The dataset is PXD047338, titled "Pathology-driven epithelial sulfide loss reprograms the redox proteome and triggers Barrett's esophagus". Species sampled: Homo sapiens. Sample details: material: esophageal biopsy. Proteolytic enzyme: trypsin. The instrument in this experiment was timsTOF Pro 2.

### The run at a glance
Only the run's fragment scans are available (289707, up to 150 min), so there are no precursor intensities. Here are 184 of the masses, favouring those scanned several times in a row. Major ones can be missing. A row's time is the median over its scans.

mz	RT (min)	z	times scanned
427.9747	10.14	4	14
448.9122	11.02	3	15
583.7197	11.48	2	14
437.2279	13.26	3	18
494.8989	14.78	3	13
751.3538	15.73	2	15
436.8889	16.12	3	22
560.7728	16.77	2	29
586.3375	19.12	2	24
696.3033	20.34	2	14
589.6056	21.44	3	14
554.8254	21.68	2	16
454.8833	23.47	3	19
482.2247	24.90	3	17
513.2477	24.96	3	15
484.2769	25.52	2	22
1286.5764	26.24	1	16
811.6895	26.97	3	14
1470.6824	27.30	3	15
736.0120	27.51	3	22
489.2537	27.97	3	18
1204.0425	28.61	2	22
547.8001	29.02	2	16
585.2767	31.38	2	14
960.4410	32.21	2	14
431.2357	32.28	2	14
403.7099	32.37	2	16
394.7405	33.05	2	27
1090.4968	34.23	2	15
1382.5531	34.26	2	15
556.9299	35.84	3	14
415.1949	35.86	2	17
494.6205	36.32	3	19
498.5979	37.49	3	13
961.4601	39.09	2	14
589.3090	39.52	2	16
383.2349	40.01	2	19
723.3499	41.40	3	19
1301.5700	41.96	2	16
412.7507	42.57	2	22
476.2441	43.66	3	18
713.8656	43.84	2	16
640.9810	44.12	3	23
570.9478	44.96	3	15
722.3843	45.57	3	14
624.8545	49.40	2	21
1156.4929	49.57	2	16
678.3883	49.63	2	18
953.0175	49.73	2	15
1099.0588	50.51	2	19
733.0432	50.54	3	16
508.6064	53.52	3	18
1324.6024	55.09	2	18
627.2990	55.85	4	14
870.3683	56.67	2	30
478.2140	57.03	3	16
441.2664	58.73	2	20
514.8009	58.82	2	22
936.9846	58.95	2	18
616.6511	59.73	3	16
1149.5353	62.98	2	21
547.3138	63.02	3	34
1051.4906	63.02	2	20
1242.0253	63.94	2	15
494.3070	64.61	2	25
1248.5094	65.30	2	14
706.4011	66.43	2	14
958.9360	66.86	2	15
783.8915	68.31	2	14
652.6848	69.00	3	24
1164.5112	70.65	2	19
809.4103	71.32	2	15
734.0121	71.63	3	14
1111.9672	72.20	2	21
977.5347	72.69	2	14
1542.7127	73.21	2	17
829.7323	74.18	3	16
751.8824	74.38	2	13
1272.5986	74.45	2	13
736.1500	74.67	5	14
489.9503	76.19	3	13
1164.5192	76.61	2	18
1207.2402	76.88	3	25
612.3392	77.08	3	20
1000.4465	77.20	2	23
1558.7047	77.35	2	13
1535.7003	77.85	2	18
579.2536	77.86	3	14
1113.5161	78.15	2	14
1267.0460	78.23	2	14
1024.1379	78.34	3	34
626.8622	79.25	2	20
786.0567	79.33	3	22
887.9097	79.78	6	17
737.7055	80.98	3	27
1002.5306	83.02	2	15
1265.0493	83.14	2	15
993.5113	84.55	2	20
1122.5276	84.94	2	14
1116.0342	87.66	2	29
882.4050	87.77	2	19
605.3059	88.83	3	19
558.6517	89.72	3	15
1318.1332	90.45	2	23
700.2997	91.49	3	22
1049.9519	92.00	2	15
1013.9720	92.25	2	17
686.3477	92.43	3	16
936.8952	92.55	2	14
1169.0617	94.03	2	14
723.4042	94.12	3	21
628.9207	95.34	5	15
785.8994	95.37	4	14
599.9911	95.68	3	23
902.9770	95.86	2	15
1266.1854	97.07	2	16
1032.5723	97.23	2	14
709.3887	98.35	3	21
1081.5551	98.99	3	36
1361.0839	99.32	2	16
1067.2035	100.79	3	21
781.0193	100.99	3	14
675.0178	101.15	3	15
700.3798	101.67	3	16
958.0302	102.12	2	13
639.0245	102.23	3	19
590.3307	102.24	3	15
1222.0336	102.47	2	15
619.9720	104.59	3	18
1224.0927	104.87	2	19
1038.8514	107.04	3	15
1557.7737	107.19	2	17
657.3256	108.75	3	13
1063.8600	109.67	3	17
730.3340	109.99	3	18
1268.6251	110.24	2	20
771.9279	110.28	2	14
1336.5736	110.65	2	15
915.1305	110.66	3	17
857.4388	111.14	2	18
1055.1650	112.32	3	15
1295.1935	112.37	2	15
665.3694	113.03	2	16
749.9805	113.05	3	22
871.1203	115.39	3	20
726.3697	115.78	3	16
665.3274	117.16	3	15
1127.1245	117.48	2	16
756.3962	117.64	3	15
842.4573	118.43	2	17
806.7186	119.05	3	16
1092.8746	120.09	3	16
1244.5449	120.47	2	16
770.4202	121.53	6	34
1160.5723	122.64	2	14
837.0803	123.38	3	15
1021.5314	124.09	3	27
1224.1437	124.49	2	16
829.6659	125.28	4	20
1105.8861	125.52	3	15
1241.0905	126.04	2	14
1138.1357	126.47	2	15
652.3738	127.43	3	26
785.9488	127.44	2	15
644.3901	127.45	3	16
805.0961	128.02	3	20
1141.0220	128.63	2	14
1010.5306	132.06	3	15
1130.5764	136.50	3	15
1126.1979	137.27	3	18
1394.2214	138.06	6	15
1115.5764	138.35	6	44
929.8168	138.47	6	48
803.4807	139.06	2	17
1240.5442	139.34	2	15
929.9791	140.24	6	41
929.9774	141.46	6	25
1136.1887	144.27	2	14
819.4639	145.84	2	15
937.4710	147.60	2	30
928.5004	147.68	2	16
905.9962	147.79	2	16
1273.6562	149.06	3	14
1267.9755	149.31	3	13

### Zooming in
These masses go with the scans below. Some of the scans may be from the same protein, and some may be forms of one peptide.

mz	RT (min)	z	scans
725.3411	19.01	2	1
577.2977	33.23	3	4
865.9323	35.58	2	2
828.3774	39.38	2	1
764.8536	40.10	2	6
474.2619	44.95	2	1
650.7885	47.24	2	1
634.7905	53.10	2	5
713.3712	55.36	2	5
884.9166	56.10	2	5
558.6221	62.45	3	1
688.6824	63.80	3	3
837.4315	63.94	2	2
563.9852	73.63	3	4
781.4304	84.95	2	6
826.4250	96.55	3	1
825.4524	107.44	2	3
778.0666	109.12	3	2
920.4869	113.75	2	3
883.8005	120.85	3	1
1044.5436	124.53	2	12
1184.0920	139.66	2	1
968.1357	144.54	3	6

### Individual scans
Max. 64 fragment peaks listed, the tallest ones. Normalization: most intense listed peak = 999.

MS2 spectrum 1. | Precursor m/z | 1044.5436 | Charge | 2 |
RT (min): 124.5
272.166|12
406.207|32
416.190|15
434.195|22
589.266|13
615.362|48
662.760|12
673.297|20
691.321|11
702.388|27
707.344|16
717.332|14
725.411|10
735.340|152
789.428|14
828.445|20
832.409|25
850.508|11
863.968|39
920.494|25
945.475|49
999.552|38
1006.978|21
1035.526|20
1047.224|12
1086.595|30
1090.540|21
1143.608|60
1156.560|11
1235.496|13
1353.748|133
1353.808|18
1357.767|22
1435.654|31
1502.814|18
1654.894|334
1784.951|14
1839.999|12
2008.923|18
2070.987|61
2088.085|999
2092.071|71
Putative peptide: TFGGAPGFPLGSPLSSPVFPR
Probability: 0.99
From: Desmin (DES, P17661)
Peak annotations: 615.362 = y5, 702.388 = y6, 789.428 = y7, 999.552 = y9, 1086.595 = y10, 1143.608 = y11, 1353.748 = y13, 1654.894 = y16, 1839.999 = y19, 920.494 = y19 2+, 434.195 = b5, 735.340 = b8, 832.409 = b9, 945.475 = b10, 416.190 = b5-H2O, 717.332 = b8-H2O, 406.207 = a5, 1035.526 = prec-H2O 2+, 2088.085 = prec

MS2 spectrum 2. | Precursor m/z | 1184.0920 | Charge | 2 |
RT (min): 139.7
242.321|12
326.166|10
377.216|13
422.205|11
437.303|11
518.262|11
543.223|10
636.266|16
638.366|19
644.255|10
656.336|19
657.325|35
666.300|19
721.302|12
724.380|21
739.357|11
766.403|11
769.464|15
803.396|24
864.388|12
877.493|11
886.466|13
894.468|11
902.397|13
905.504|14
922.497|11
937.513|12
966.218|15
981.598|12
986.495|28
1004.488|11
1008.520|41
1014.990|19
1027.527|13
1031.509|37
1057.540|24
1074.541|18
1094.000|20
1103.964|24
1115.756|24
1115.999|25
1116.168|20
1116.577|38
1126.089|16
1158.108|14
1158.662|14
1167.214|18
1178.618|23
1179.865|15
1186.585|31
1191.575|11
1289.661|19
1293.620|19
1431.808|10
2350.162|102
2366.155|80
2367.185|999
Putative peptide: GAGELLDFSLADAVNQEFLTTR
Probability: 0.90
From: Desmin (DES, P17661)
Peak annotations: 377.216 = y3, 766.403 = y6, 894.468 = y7, 1008.520 = y8, 1178.618 = y10, 1293.620 = y11, 656.336 = b7, 803.396 = b8, 1074.541 = b11, 2367.185 = prec

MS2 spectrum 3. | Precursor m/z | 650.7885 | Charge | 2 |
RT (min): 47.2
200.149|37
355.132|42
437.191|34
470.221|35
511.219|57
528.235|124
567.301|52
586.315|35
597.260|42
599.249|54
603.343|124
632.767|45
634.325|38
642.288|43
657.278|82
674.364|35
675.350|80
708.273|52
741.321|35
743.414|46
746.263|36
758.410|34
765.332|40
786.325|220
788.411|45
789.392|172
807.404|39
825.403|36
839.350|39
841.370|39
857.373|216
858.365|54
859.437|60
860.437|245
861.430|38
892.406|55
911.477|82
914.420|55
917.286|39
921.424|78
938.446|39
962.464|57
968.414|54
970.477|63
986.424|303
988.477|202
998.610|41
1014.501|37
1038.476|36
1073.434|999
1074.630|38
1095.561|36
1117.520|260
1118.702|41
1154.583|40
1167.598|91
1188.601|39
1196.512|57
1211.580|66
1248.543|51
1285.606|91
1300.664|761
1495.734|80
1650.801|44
Putative peptide: NISEAEEW(+31.99)YK
Probability: 0.85
Could also be: none of these 0.15
From: Desmin (DES, P17661)
Peak annotations: 528.235 = y3, 657.278 = y4, 786.325 = y5, 857.373 = y6, 986.424 = y7, 1073.434 = y8, 511.219 = y3-NH3, 839.350 = y6-H2O, 968.414 = y7-H2O

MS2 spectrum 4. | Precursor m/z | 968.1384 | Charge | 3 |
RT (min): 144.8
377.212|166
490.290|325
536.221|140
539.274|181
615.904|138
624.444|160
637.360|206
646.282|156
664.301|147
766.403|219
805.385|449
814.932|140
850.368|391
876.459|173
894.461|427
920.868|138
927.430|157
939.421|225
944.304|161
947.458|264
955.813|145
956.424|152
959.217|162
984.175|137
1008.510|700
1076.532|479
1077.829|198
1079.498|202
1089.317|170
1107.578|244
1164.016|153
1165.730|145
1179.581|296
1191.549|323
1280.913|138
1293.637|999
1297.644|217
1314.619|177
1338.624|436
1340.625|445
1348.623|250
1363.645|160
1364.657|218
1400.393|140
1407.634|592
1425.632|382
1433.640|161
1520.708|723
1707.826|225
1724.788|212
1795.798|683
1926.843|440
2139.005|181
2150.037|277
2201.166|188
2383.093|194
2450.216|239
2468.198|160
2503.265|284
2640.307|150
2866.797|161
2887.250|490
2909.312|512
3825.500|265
Relative to scan 2, the neutral mass is about 535.22 Da heavier. Recurring here: that scan's y3, y6, y7, y8 and y11. Shifted by that mass: that scan's b7 to 1191.549 (b12 here), b8 to 1338.624 (b13 here).
Putative peptide: TPSSYGAGELLDFSLADAVNQEFLTTR
Probability: 0.98
From: Desmin (DES, P17661)
Peak annotations: 377.212 = y3, 490.290 = y4, 637.360 = y5, 766.403 = y6, 894.461 = y7, 1008.510 = y8, 1107.578 = y9, 1293.637 = y11, 1364.657 = y12, 664.301 = b7, 850.368 = b9, 1076.532 = b11, 1191.549 = b12, 1338.624 = b13, 1425.632 = b14, 1724.788 = b17, 1795.798 = b18, 876.459 = y7-H2O, 646.282 = b7-H2O, 1407.634 = b14-H2O, 1520.708 = b15-H2O

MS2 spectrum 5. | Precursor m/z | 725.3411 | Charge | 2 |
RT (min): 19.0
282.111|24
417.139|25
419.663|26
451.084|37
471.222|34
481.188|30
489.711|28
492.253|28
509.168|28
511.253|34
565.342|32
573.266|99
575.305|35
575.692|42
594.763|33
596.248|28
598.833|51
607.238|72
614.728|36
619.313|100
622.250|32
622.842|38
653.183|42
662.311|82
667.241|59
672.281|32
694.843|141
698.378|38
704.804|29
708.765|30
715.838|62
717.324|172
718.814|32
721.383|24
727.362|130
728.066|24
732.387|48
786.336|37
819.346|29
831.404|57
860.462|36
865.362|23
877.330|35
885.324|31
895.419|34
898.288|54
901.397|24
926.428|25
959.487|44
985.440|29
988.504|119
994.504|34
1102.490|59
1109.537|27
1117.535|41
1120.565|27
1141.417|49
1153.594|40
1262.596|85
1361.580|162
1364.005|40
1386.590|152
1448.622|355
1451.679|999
Putative peptide: M(+15.99)NAEQQLQSTQR
Probability: 0.90
From: TRAF3-interacting JNK-activating modulator (TRAF3IP3, Q9Y228)
Peak annotations: 619.313 = y5, 732.387 = y6, 860.462 = y7, 988.504 = y8

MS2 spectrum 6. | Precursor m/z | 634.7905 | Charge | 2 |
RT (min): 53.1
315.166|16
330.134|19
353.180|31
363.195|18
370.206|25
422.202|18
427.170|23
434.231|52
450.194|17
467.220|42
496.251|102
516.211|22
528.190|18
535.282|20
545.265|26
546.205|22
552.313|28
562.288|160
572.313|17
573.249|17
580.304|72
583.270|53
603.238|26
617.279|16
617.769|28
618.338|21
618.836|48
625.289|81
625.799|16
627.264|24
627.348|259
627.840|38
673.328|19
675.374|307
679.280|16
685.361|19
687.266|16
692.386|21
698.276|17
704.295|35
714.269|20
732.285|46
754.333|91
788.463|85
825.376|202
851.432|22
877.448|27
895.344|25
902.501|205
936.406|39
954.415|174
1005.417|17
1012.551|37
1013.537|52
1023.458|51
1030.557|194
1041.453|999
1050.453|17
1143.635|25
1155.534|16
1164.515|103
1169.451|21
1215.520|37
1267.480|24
Against scan 3, the neutral mass is about 32.00 Da lighter. Moved by the same mass: scan 3's y3 to 496.251, y4 to 625.289, y5 to 754.333, y6 to 825.376, y7 to 954.415.
Putative peptide: NISEAEEWYK
Probability: 0.99
From: Desmin (DES, P17661)
Peak annotations: 496.251 = y3, 625.289 = y4, 754.333 = y5, 825.376 = y6, 954.415 = y7, 1041.453 = y8, 315.166 = b3, 936.406 = y7-H2O, 1023.458 = y8-H2O, 627.264 = b6-NH3, 625.799 = prec-H2O 2+

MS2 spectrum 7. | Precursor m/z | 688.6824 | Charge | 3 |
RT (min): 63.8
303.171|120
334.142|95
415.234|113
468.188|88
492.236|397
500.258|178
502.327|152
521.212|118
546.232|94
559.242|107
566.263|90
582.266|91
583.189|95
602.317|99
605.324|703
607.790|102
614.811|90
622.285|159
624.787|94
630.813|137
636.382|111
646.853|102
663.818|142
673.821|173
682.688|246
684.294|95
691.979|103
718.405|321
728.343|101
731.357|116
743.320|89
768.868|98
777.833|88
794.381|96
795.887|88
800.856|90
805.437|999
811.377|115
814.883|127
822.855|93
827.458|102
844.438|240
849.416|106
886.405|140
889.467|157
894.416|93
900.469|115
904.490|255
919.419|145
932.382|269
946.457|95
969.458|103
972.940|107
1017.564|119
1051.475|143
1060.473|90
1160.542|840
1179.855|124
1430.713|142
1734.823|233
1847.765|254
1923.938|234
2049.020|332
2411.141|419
Putative peptide: VGKETSELGGSDVSILDTTR
Probability: 0.90
From: E3 ubiquitin-protein ligase RNF213 (RNF213, Q63HN8)
Peak annotations: 492.236 = y4, 605.324 = y5, 303.171 = y5 2+, 718.405 = y6, 805.437 = y7, 602.317 = b6, 731.357 = b7, 844.438 = b8, 1160.542 = b12, 673.821 = b14 2+, 682.688 = prec-H2O 3+

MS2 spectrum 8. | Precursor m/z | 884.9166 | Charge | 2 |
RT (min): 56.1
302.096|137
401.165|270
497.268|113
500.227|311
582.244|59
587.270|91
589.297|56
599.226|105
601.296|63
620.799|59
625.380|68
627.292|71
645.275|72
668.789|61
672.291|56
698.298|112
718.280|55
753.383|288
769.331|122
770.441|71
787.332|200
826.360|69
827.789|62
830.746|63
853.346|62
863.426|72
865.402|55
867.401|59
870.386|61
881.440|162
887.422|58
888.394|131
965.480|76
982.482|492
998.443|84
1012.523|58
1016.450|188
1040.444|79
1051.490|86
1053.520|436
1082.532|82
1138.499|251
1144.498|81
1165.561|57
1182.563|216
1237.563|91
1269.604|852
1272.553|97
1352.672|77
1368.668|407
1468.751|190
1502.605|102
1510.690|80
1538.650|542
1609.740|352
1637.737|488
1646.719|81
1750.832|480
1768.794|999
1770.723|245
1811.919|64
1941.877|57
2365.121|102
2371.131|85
Putative peptide: DGEVVSEATQQQHEVL
Probability: 0.99
From: Desmin (DES, P17661)
Peak annotations: 497.268 = y4, 753.383 = y6, 881.440 = y7, 982.482 = y8, 1053.520 = y9, 1182.563 = y10, 1269.604 = y11, 1368.668 = y12, 302.096 = b3, 401.165 = b4, 500.227 = b5, 587.270 = b6, 787.332 = b8, 888.394 = b9, 1016.450 = b10, 1144.498 = b11, 1272.553 = b12, 1538.650 = b14, 1637.737 = b15, 863.426 = y7-H2O, 965.480 = y8-NH3, 1165.561 = y10-NH3, 698.298 = b7-H2O, 769.331 = b8-H2O, 870.386 = b9-H2O, 998.443 = b10-H2O, 1609.740 = a15

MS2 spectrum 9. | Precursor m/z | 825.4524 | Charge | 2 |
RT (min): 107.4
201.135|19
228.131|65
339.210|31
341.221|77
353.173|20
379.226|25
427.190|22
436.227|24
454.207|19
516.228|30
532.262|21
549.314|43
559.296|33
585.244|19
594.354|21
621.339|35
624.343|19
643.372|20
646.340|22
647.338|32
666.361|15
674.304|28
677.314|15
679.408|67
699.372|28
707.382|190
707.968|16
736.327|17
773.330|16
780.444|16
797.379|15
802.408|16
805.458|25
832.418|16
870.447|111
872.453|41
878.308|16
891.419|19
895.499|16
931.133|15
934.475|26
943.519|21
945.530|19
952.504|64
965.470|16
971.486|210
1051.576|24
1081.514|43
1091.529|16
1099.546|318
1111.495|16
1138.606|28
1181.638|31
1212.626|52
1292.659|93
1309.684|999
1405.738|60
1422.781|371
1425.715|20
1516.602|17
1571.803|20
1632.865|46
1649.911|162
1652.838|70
Putative peptide: INLPIQTYSALNFR
Probability: 0.99
From: Desmin (DES, P17661)
Peak annotations: 436.227 = y3, 549.314 = y4, 707.382 = y6, 870.447 = y7, 971.486 = y8, 1099.546 = y9, 1212.626 = y10, 1309.684 = y11, 1422.781 = y12, 228.131 = b2, 341.221 = b3, 679.408 = b6, 780.444 = b7, 943.519 = b8, 1292.659 = y11-NH3, 646.340 = y11-H2O 2+, 1405.738 = y12-NH3

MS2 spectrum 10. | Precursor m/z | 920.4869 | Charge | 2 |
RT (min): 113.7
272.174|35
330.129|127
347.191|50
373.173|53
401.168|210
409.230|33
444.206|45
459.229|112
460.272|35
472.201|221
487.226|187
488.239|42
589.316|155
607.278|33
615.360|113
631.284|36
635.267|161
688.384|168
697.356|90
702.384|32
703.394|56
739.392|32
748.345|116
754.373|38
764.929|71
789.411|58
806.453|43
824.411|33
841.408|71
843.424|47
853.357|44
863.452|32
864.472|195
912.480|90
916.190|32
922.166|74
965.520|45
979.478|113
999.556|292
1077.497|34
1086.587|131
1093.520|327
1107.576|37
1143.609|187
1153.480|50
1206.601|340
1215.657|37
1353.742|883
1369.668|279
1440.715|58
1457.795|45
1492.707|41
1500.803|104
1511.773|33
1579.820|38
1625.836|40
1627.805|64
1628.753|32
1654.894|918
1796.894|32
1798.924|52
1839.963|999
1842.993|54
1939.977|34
Relative to scan 1, this peptide measures about 248.11 Da lighter. Recurring here: scan 1's y5, y6, y7, y9, y10, y11, y13 and y16. Moved by the same mass: scan 1's b8 to 487.226 (b6 here), b10 to 697.356 (b8 here).
Putative peptide: GGAPGFPLGSPLSSPVFPR
Probability: 0.99
From: Desmin (DES, P17661)
Peak annotations: 272.174 = y2, 615.360 = y5, 702.384 = y6, 789.411 = y7, 999.556 = y9, 1086.587 = y10, 1143.609 = y11, 1353.742 = y13, 1500.803 = y14, 1654.894 = y16, 863.452 = y17 2+, 487.226 = b6, 697.356 = b8, 754.373 = b9, 841.408 = b10, 459.229 = a6, 1839.963 = prec

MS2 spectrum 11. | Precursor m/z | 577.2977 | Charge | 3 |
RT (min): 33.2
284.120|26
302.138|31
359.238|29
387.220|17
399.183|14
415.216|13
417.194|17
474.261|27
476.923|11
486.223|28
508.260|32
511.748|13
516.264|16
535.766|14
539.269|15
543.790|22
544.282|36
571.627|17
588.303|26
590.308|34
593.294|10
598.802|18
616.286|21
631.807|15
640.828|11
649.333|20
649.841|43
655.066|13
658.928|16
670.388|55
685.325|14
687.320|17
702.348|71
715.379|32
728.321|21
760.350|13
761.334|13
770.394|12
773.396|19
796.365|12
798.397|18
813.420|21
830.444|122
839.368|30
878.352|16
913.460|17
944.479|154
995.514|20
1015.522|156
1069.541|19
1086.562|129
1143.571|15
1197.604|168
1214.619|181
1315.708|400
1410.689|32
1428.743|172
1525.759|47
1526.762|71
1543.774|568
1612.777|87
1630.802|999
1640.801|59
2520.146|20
Putative peptide: VSDLTQAANKNNDALR
Probability: 0.99
From: Desmin (DES, P17661)
Peak annotations: 359.238 = y3, 474.261 = y4, 588.303 = y5, 702.348 = y6, 830.444 = y7, 944.479 = y8, 1015.522 = y9, 508.260 = y9 2+, 1086.562 = y10, 543.790 = y10 2+, 1214.619 = y11, 1428.743 = y13, 476.923 = y13 3+, 1543.774 = y14, 1630.802 = y15, 302.138 = b3, 415.216 = b4, 516.264 = b5, 685.325 = y6-NH3, 813.420 = y7-NH3, 1069.541 = y10-NH3, 1197.604 = y11-NH3, 598.802 = y11-H2O 2+, 649.333 = y12-H2O 2+, 1525.759 = y14-H2O, 1526.762 = y14-NH3, 1612.777 = y15-H2O, 284.120 = b3-H2O, 387.220 = a4, 571.627 = prec-NH3 3+, 417.194 = internal SDLT

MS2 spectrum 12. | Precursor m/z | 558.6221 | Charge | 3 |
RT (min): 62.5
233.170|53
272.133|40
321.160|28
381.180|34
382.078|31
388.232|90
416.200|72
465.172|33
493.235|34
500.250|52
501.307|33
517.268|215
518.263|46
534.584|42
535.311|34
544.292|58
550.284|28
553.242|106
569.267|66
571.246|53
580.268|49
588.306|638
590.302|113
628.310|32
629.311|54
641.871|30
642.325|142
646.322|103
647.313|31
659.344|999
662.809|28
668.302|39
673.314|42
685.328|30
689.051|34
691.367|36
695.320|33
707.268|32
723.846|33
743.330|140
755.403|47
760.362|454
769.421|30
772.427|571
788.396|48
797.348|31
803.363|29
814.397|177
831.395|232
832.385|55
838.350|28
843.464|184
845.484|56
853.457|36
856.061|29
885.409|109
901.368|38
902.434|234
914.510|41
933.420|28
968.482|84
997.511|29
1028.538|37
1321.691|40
Putative peptide: FLEQQNAALAAEVNR
Probability: 0.99
From: Desmin (DES, P17661)
Peak annotations: 388.232 = y3, 517.268 = y4, 588.306 = y5, 659.344 = y6, 772.427 = y7, 843.464 = y8, 914.510 = y9, 1028.538 = y10, 518.263 = b4, 646.322 = b5, 760.362 = b6, 831.395 = b7, 902.434 = b8, 272.133 = y2-NH3, 642.325 = y6-NH3, 755.403 = y7-NH3, 500.250 = b4-H2O, 628.310 = b5-H2O, 743.330 = b6-NH3, 885.409 = b8-NH3, 997.511 = b9-H2O

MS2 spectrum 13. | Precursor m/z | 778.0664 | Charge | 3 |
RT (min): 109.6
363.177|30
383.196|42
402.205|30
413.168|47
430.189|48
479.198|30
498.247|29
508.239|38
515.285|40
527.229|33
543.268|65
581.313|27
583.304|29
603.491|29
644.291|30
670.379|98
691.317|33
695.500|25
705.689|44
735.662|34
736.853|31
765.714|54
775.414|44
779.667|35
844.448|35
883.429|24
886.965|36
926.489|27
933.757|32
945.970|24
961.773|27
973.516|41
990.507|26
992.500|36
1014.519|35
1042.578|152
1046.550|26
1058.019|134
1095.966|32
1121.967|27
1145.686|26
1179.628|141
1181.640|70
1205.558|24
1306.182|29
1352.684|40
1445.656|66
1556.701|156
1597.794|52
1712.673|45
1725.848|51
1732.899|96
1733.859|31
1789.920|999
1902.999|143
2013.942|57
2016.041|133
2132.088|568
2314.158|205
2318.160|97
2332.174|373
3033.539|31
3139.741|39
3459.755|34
Putative peptide: SLDNLGYNLYHPLGSELASIR
Probability: 0.90
From: Plasmalemma vesicle-associated protein (PLVAP, Q9BX97)
Peak annotations: 1042.578 = y10, 1179.628 = y11, 1732.899 = y15, 1789.920 = y16, 1902.999 = y17, 2132.088 = y19, 430.189 = b4, 543.268 = b5, 990.507 = b9, 670.379 = y6-H2O, 581.313 = y11-H2O 2+, 886.965 = y16-NH3 2+, 1058.019 = y19-NH3 2+, 413.168 = b4-NH3, 2332.174 = prec

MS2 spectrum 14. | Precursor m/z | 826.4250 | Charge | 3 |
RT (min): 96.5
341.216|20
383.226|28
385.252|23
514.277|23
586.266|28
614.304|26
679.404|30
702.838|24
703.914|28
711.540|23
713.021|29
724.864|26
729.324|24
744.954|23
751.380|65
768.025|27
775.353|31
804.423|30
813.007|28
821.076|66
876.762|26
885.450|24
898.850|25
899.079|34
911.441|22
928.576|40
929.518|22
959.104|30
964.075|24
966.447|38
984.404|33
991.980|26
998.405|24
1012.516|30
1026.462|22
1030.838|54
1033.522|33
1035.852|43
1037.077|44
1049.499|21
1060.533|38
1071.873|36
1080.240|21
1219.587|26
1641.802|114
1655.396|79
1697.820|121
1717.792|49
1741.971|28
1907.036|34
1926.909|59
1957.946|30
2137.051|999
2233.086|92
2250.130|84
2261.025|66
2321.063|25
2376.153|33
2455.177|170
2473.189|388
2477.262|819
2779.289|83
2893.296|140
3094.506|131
Putative peptide: no peptide assigned

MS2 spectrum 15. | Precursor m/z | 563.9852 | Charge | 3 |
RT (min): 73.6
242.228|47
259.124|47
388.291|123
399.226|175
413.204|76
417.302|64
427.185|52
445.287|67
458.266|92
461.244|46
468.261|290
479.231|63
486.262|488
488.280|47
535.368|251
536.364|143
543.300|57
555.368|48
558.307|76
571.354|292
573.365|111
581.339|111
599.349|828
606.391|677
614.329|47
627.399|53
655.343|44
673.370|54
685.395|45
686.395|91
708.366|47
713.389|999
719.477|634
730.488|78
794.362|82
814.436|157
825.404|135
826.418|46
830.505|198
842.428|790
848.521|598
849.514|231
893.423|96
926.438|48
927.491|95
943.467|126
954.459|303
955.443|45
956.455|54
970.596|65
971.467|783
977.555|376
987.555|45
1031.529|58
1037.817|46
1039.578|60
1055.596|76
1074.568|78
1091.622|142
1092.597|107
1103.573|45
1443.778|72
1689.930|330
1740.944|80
Putative peptide: RIESLNEEIAFLKK
Probability: 0.99
From: Desmin (DES, P17661)
Peak annotations: 388.291 = y3, 535.368 = y4, 606.391 = y5, 719.477 = y6, 848.521 = y7, 977.555 = y8, 1091.622 = y9, 399.226 = b3, 486.262 = b4, 599.349 = b5, 713.389 = b6, 842.428 = b7, 971.467 = b8, 708.366 = b12 2+, 830.505 = y7-H2O, 1074.568 = y9-NH3, 468.261 = b4-H2O, 581.339 = b5-H2O, 825.404 = b7-NH3, 413.204 = b7-NH3 2+, 954.459 = b8-NH3, 458.266 = a4, 571.354 = a5, 685.395 = a6, 814.436 = a7, 558.307 = prec-NH3 3+

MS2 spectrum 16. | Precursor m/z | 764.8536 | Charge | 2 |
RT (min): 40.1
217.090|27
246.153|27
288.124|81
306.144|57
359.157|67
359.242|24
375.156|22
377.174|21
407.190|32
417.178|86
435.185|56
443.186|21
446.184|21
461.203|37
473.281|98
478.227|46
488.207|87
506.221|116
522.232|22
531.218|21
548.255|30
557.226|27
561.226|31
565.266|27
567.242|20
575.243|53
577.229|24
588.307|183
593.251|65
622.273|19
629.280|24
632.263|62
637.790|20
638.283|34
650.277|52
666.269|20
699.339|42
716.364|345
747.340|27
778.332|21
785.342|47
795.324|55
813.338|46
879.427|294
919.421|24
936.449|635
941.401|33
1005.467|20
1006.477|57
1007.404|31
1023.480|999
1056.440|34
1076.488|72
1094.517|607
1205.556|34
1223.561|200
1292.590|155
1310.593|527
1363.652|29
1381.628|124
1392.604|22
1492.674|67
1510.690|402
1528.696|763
Putative peptide: FASEASGYQDNIAR
Probability: 0.99
From: Desmin (DES, P17661)
Peak annotations: 246.153 = y2, 359.242 = y3, 473.281 = y4, 588.307 = y5, 716.364 = y6, 879.427 = y7, 936.449 = y8, 1023.480 = y9, 1094.517 = y10, 1223.561 = y11, 1310.593 = y12, 1381.628 = y13, 306.144 = b3, 435.185 = b4, 506.221 = b5, 593.251 = b6, 650.277 = b7, 813.338 = b8, 941.401 = b9, 699.339 = y6-NH3, 919.421 = y8-NH3, 1005.467 = y9-H2O, 1205.556 = y11-H2O, 1292.590 = y12-H2O, 417.178 = b4-H2O, 488.207 = b5-H2O, 575.243 = b6-H2O, 632.263 = b7-H2O, 795.324 = b8-H2O, 407.190 = a4, 478.227 = a5, 785.342 = a8, 1528.696 = prec, 359.157 = internal ASEA

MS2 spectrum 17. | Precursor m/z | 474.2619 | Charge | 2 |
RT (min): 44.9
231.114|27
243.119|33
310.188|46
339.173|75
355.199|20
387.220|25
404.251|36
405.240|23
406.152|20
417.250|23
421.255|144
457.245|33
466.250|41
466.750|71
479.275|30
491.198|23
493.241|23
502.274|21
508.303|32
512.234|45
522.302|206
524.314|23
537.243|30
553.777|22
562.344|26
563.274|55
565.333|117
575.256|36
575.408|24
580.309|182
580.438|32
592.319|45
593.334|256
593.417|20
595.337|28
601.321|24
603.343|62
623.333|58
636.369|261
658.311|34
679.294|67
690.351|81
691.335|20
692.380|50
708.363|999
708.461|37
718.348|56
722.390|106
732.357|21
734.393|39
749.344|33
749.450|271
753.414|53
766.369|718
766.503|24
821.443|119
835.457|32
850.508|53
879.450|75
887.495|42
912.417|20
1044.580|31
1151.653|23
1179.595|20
Putative peptide: no peptide assigned

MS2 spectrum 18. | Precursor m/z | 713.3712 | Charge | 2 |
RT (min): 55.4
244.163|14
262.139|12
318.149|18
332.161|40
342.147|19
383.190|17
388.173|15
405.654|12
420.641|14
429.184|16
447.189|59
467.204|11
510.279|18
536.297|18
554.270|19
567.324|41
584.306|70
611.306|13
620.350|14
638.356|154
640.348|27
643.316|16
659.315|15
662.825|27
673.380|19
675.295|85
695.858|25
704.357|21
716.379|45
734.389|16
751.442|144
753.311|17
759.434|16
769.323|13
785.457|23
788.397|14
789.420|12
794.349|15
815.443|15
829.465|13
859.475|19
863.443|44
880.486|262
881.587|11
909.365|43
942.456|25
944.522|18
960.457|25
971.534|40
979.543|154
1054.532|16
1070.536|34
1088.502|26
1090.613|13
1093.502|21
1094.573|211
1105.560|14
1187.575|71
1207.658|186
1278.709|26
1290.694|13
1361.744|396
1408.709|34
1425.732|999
Putative peptide: M(+15.99)ALDVEIATYRK
Probability: 0.99
From: Desmin (DES, P17661)
Peak annotations: 567.324 = y4, 638.356 = y5, 751.442 = y6, 880.486 = y7, 979.543 = y8, 1094.573 = y9, 1207.658 = y10, 1278.709 = y11, 332.161 = b3, 447.189 = b4, 675.295 = b6, 788.397 = b7, 960.457 = b9, 620.350 = y5-H2O, 863.443 = y7-NH3, 383.190 = b4-CH4SO, 429.184 = b4-H2O, 942.456 = b9-H2O, 704.357 = prec-H2O 2+, 1425.732 = prec

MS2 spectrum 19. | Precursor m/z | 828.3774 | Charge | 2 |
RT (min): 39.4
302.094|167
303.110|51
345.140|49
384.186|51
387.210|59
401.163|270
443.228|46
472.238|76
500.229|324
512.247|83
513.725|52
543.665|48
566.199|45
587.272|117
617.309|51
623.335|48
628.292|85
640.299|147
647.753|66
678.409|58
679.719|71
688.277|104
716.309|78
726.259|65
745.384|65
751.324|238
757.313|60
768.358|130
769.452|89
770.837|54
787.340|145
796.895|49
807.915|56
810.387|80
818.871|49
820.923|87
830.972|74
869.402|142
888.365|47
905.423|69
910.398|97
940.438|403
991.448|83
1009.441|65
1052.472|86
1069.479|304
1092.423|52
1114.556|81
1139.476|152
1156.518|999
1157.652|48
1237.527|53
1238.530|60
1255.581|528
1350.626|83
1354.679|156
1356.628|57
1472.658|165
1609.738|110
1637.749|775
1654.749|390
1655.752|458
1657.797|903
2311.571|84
Compared with scan 8, the neutral mass is about 113.08 Da lighter. Shared peaks include that scan's b3, b4, b5, b6 and b8. Shifted by that mass: scan 8's y4 to 384.186 (y3 here), y6 to 640.299 (y5 here), y7 to 768.358 (y6 here), y8 to 869.402 (y7 here), y9 to 940.438 (y8 here).
Putative peptide: DGEVVSEATQQQHEV
Probability: 0.99
From: Desmin (DES, P17661)
Peak annotations: 384.186 = y3, 512.247 = y4, 640.299 = y5, 768.358 = y6, 869.402 = y7, 940.438 = y8, 1069.479 = y9, 1156.518 = y10, 1255.581 = y11, 628.292 = y11 2+, 302.094 = b3, 401.163 = b4, 500.229 = b5, 587.272 = b6, 716.309 = b7, 787.340 = b8, 751.324 = y6-NH3, 1052.472 = y9-NH3, 1139.476 = y10-NH3, 472.238 = a5

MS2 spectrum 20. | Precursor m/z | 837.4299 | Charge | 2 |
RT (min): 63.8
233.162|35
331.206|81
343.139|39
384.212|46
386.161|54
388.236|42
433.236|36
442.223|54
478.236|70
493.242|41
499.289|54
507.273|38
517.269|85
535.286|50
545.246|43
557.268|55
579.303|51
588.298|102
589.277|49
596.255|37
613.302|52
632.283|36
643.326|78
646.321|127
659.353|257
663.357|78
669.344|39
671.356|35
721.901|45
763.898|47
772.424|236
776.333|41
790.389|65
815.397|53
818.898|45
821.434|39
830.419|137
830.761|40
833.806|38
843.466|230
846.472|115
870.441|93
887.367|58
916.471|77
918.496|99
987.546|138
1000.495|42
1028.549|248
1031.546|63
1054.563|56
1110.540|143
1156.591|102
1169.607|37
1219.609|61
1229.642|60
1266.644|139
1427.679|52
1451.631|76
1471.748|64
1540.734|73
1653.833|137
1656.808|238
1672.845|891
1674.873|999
The same neutral mass as scan 12, in a different charge state. Recurring here: that scan's b5, y3, y4, y6, y7, y8 and y10.
Putative peptide: FLEQQNAALAAEVNR
Probability: 0.99
From: Desmin (DES, P17661)
Peak annotations: 388.236 = y3, 517.269 = y4, 659.353 = y6, 772.424 = y7, 843.466 = y8, 1028.549 = y10, 1156.591 = y11, 763.898 = y14 2+, 646.321 = b5, 1266.644 = y12-H2O, 233.162 = a2

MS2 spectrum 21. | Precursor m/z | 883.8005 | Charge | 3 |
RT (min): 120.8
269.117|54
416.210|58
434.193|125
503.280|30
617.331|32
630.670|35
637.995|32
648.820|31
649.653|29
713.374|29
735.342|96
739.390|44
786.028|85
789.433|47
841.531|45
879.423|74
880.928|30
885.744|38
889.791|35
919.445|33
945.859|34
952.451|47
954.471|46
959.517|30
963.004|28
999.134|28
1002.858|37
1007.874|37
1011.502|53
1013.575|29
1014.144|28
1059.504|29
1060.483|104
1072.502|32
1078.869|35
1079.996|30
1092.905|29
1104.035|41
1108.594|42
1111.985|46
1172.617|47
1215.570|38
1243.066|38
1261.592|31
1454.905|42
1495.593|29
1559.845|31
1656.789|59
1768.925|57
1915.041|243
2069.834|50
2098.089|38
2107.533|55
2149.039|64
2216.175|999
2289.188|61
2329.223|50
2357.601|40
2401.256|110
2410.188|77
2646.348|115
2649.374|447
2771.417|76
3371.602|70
Putative peptide: TFGGAPGFPLGSPLSSPVFPR(+14.02)AGFGSK
Probability: 0.30
Could also be: none of these 0.70
From: Desmin (DES, P17661), if the peptide is right
Peak annotations: 1915.041 = y19, 2216.175 = y22, 1108.594 = y22 2+, 1172.617 = y24 2+, 2401.256 = y25, 735.342 = b8, 2649.374 = prec

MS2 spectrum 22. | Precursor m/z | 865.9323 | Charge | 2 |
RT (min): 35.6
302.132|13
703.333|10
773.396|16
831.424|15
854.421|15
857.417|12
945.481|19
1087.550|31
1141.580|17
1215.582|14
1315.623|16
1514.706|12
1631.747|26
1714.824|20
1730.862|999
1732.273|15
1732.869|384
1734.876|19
Putative peptide: VSDLTQAANKN(+0.98)NDALR
Probability: 0.45
Could also be: VSDLTQAANKNN(+0.98)DALR 0.40; none of these 0.15
From: Desmin (DES, P17661)
Peak annotations (top candidate): 703.333 = y6, 831.424 = y7, 945.481 = y8, 1087.550 = y10, 1215.582 = y11, 302.132 = b3, 857.417 = prec-NH3 2+, 1730.862 = prec

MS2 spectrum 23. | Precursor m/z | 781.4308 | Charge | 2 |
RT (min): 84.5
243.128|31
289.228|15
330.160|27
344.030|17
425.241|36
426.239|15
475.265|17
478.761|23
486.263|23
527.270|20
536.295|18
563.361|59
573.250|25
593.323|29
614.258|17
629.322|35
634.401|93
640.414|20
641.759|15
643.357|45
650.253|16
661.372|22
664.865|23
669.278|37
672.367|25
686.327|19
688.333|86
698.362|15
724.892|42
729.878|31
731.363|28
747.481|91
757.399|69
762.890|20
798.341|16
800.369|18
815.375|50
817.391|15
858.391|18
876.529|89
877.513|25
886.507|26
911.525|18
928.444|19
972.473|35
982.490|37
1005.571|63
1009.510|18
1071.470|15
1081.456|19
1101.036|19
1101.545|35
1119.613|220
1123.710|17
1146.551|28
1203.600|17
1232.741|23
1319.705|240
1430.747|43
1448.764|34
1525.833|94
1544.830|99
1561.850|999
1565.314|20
Putative peptide: IESLNEEIAFLK(+27.99)K
Probability: 0.70
Could also be: IESLNEEIAFLKK(+27.99) 0.15
From: Desmin (DES, P17661)
Peak annotations (top candidate): 563.361 = y4, 634.401 = y5, 747.481 = y6, 876.529 = y7, 1005.571 = y8, 1119.613 = y9, 1319.705 = y11, 1448.764 = y12, 724.892 = y12 2+, 330.160 = b3, 686.327 = b6, 815.375 = b7, 928.444 = b8, 1146.551 = b10, 1430.747 = y12-H2O, 425.241 = b4-H2O, 798.341 = b7-NH3, 982.490 = b9-NH3, 1561.850 = prec

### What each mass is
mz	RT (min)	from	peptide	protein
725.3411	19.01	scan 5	M(+15.99)NAEQQLQSTQR	TRAF3IP3
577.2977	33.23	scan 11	VSDLTQAANKNNDALR	DES
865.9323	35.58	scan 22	VSDLTQAANKN(+0.98)NDALR (site uncertain)	DES
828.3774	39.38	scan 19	DGEVVSEATQQQHEV	DES
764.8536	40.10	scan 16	FASEASGYQDNIAR	DES
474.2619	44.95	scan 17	not assigned	-
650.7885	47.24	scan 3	NISEAEEW(+31.99)YK	DES
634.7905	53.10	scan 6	NISEAEEWYK	DES
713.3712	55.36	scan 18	M(+15.99)ALDVEIATYRK	DES
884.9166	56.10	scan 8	DGEVVSEATQQQHEVL	DES
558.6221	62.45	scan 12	FLEQQNAALAAEVNR	DES
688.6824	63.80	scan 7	VGKETSELGGSDVSILDTTR	RNF213
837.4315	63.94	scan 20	FLEQQNAALAAEVNR	DES
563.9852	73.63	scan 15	RIESLNEEIAFLKK	DES
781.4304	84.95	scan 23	IESLNEEIAFLK(+27.99)K (site uncertain)	DES
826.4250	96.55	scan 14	not assigned	-
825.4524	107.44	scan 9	INLPIQTYSALNFR	DES
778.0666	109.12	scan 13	SLDNLGYNLYHPLGSELASIR	PLVAP
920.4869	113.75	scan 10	GGAPGFPLGSPLSSPVFPR	DES
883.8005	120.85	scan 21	TFGGAPGFPLGSPLSSPVFPR(+14.02)AGFGSK (only a guess)	DES, if the peptide is right
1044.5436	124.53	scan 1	TFGGAPGFPLGSPLSSPVFPR	DES
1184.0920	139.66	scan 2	GAGELLDFSLADAVNQEFLTTR	DES
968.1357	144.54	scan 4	TPSSYGAGELLDFSLADAVNQEFLTTR	DES

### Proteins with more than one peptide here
- Scans 1, 2, 3, 4, 6, 8, 9, 10, 11, 12, 15, 16, 18, 19, 20, 22 and 23: 14 peptides of Desmin (DES, P17661). These scans cover residues 17-37, 79-105, 128-142, 228-241, 288-297, 300-315, 356-369, 396-407, 416-429 and 455-470 of its 470 residues. Scan 21 may belong here too.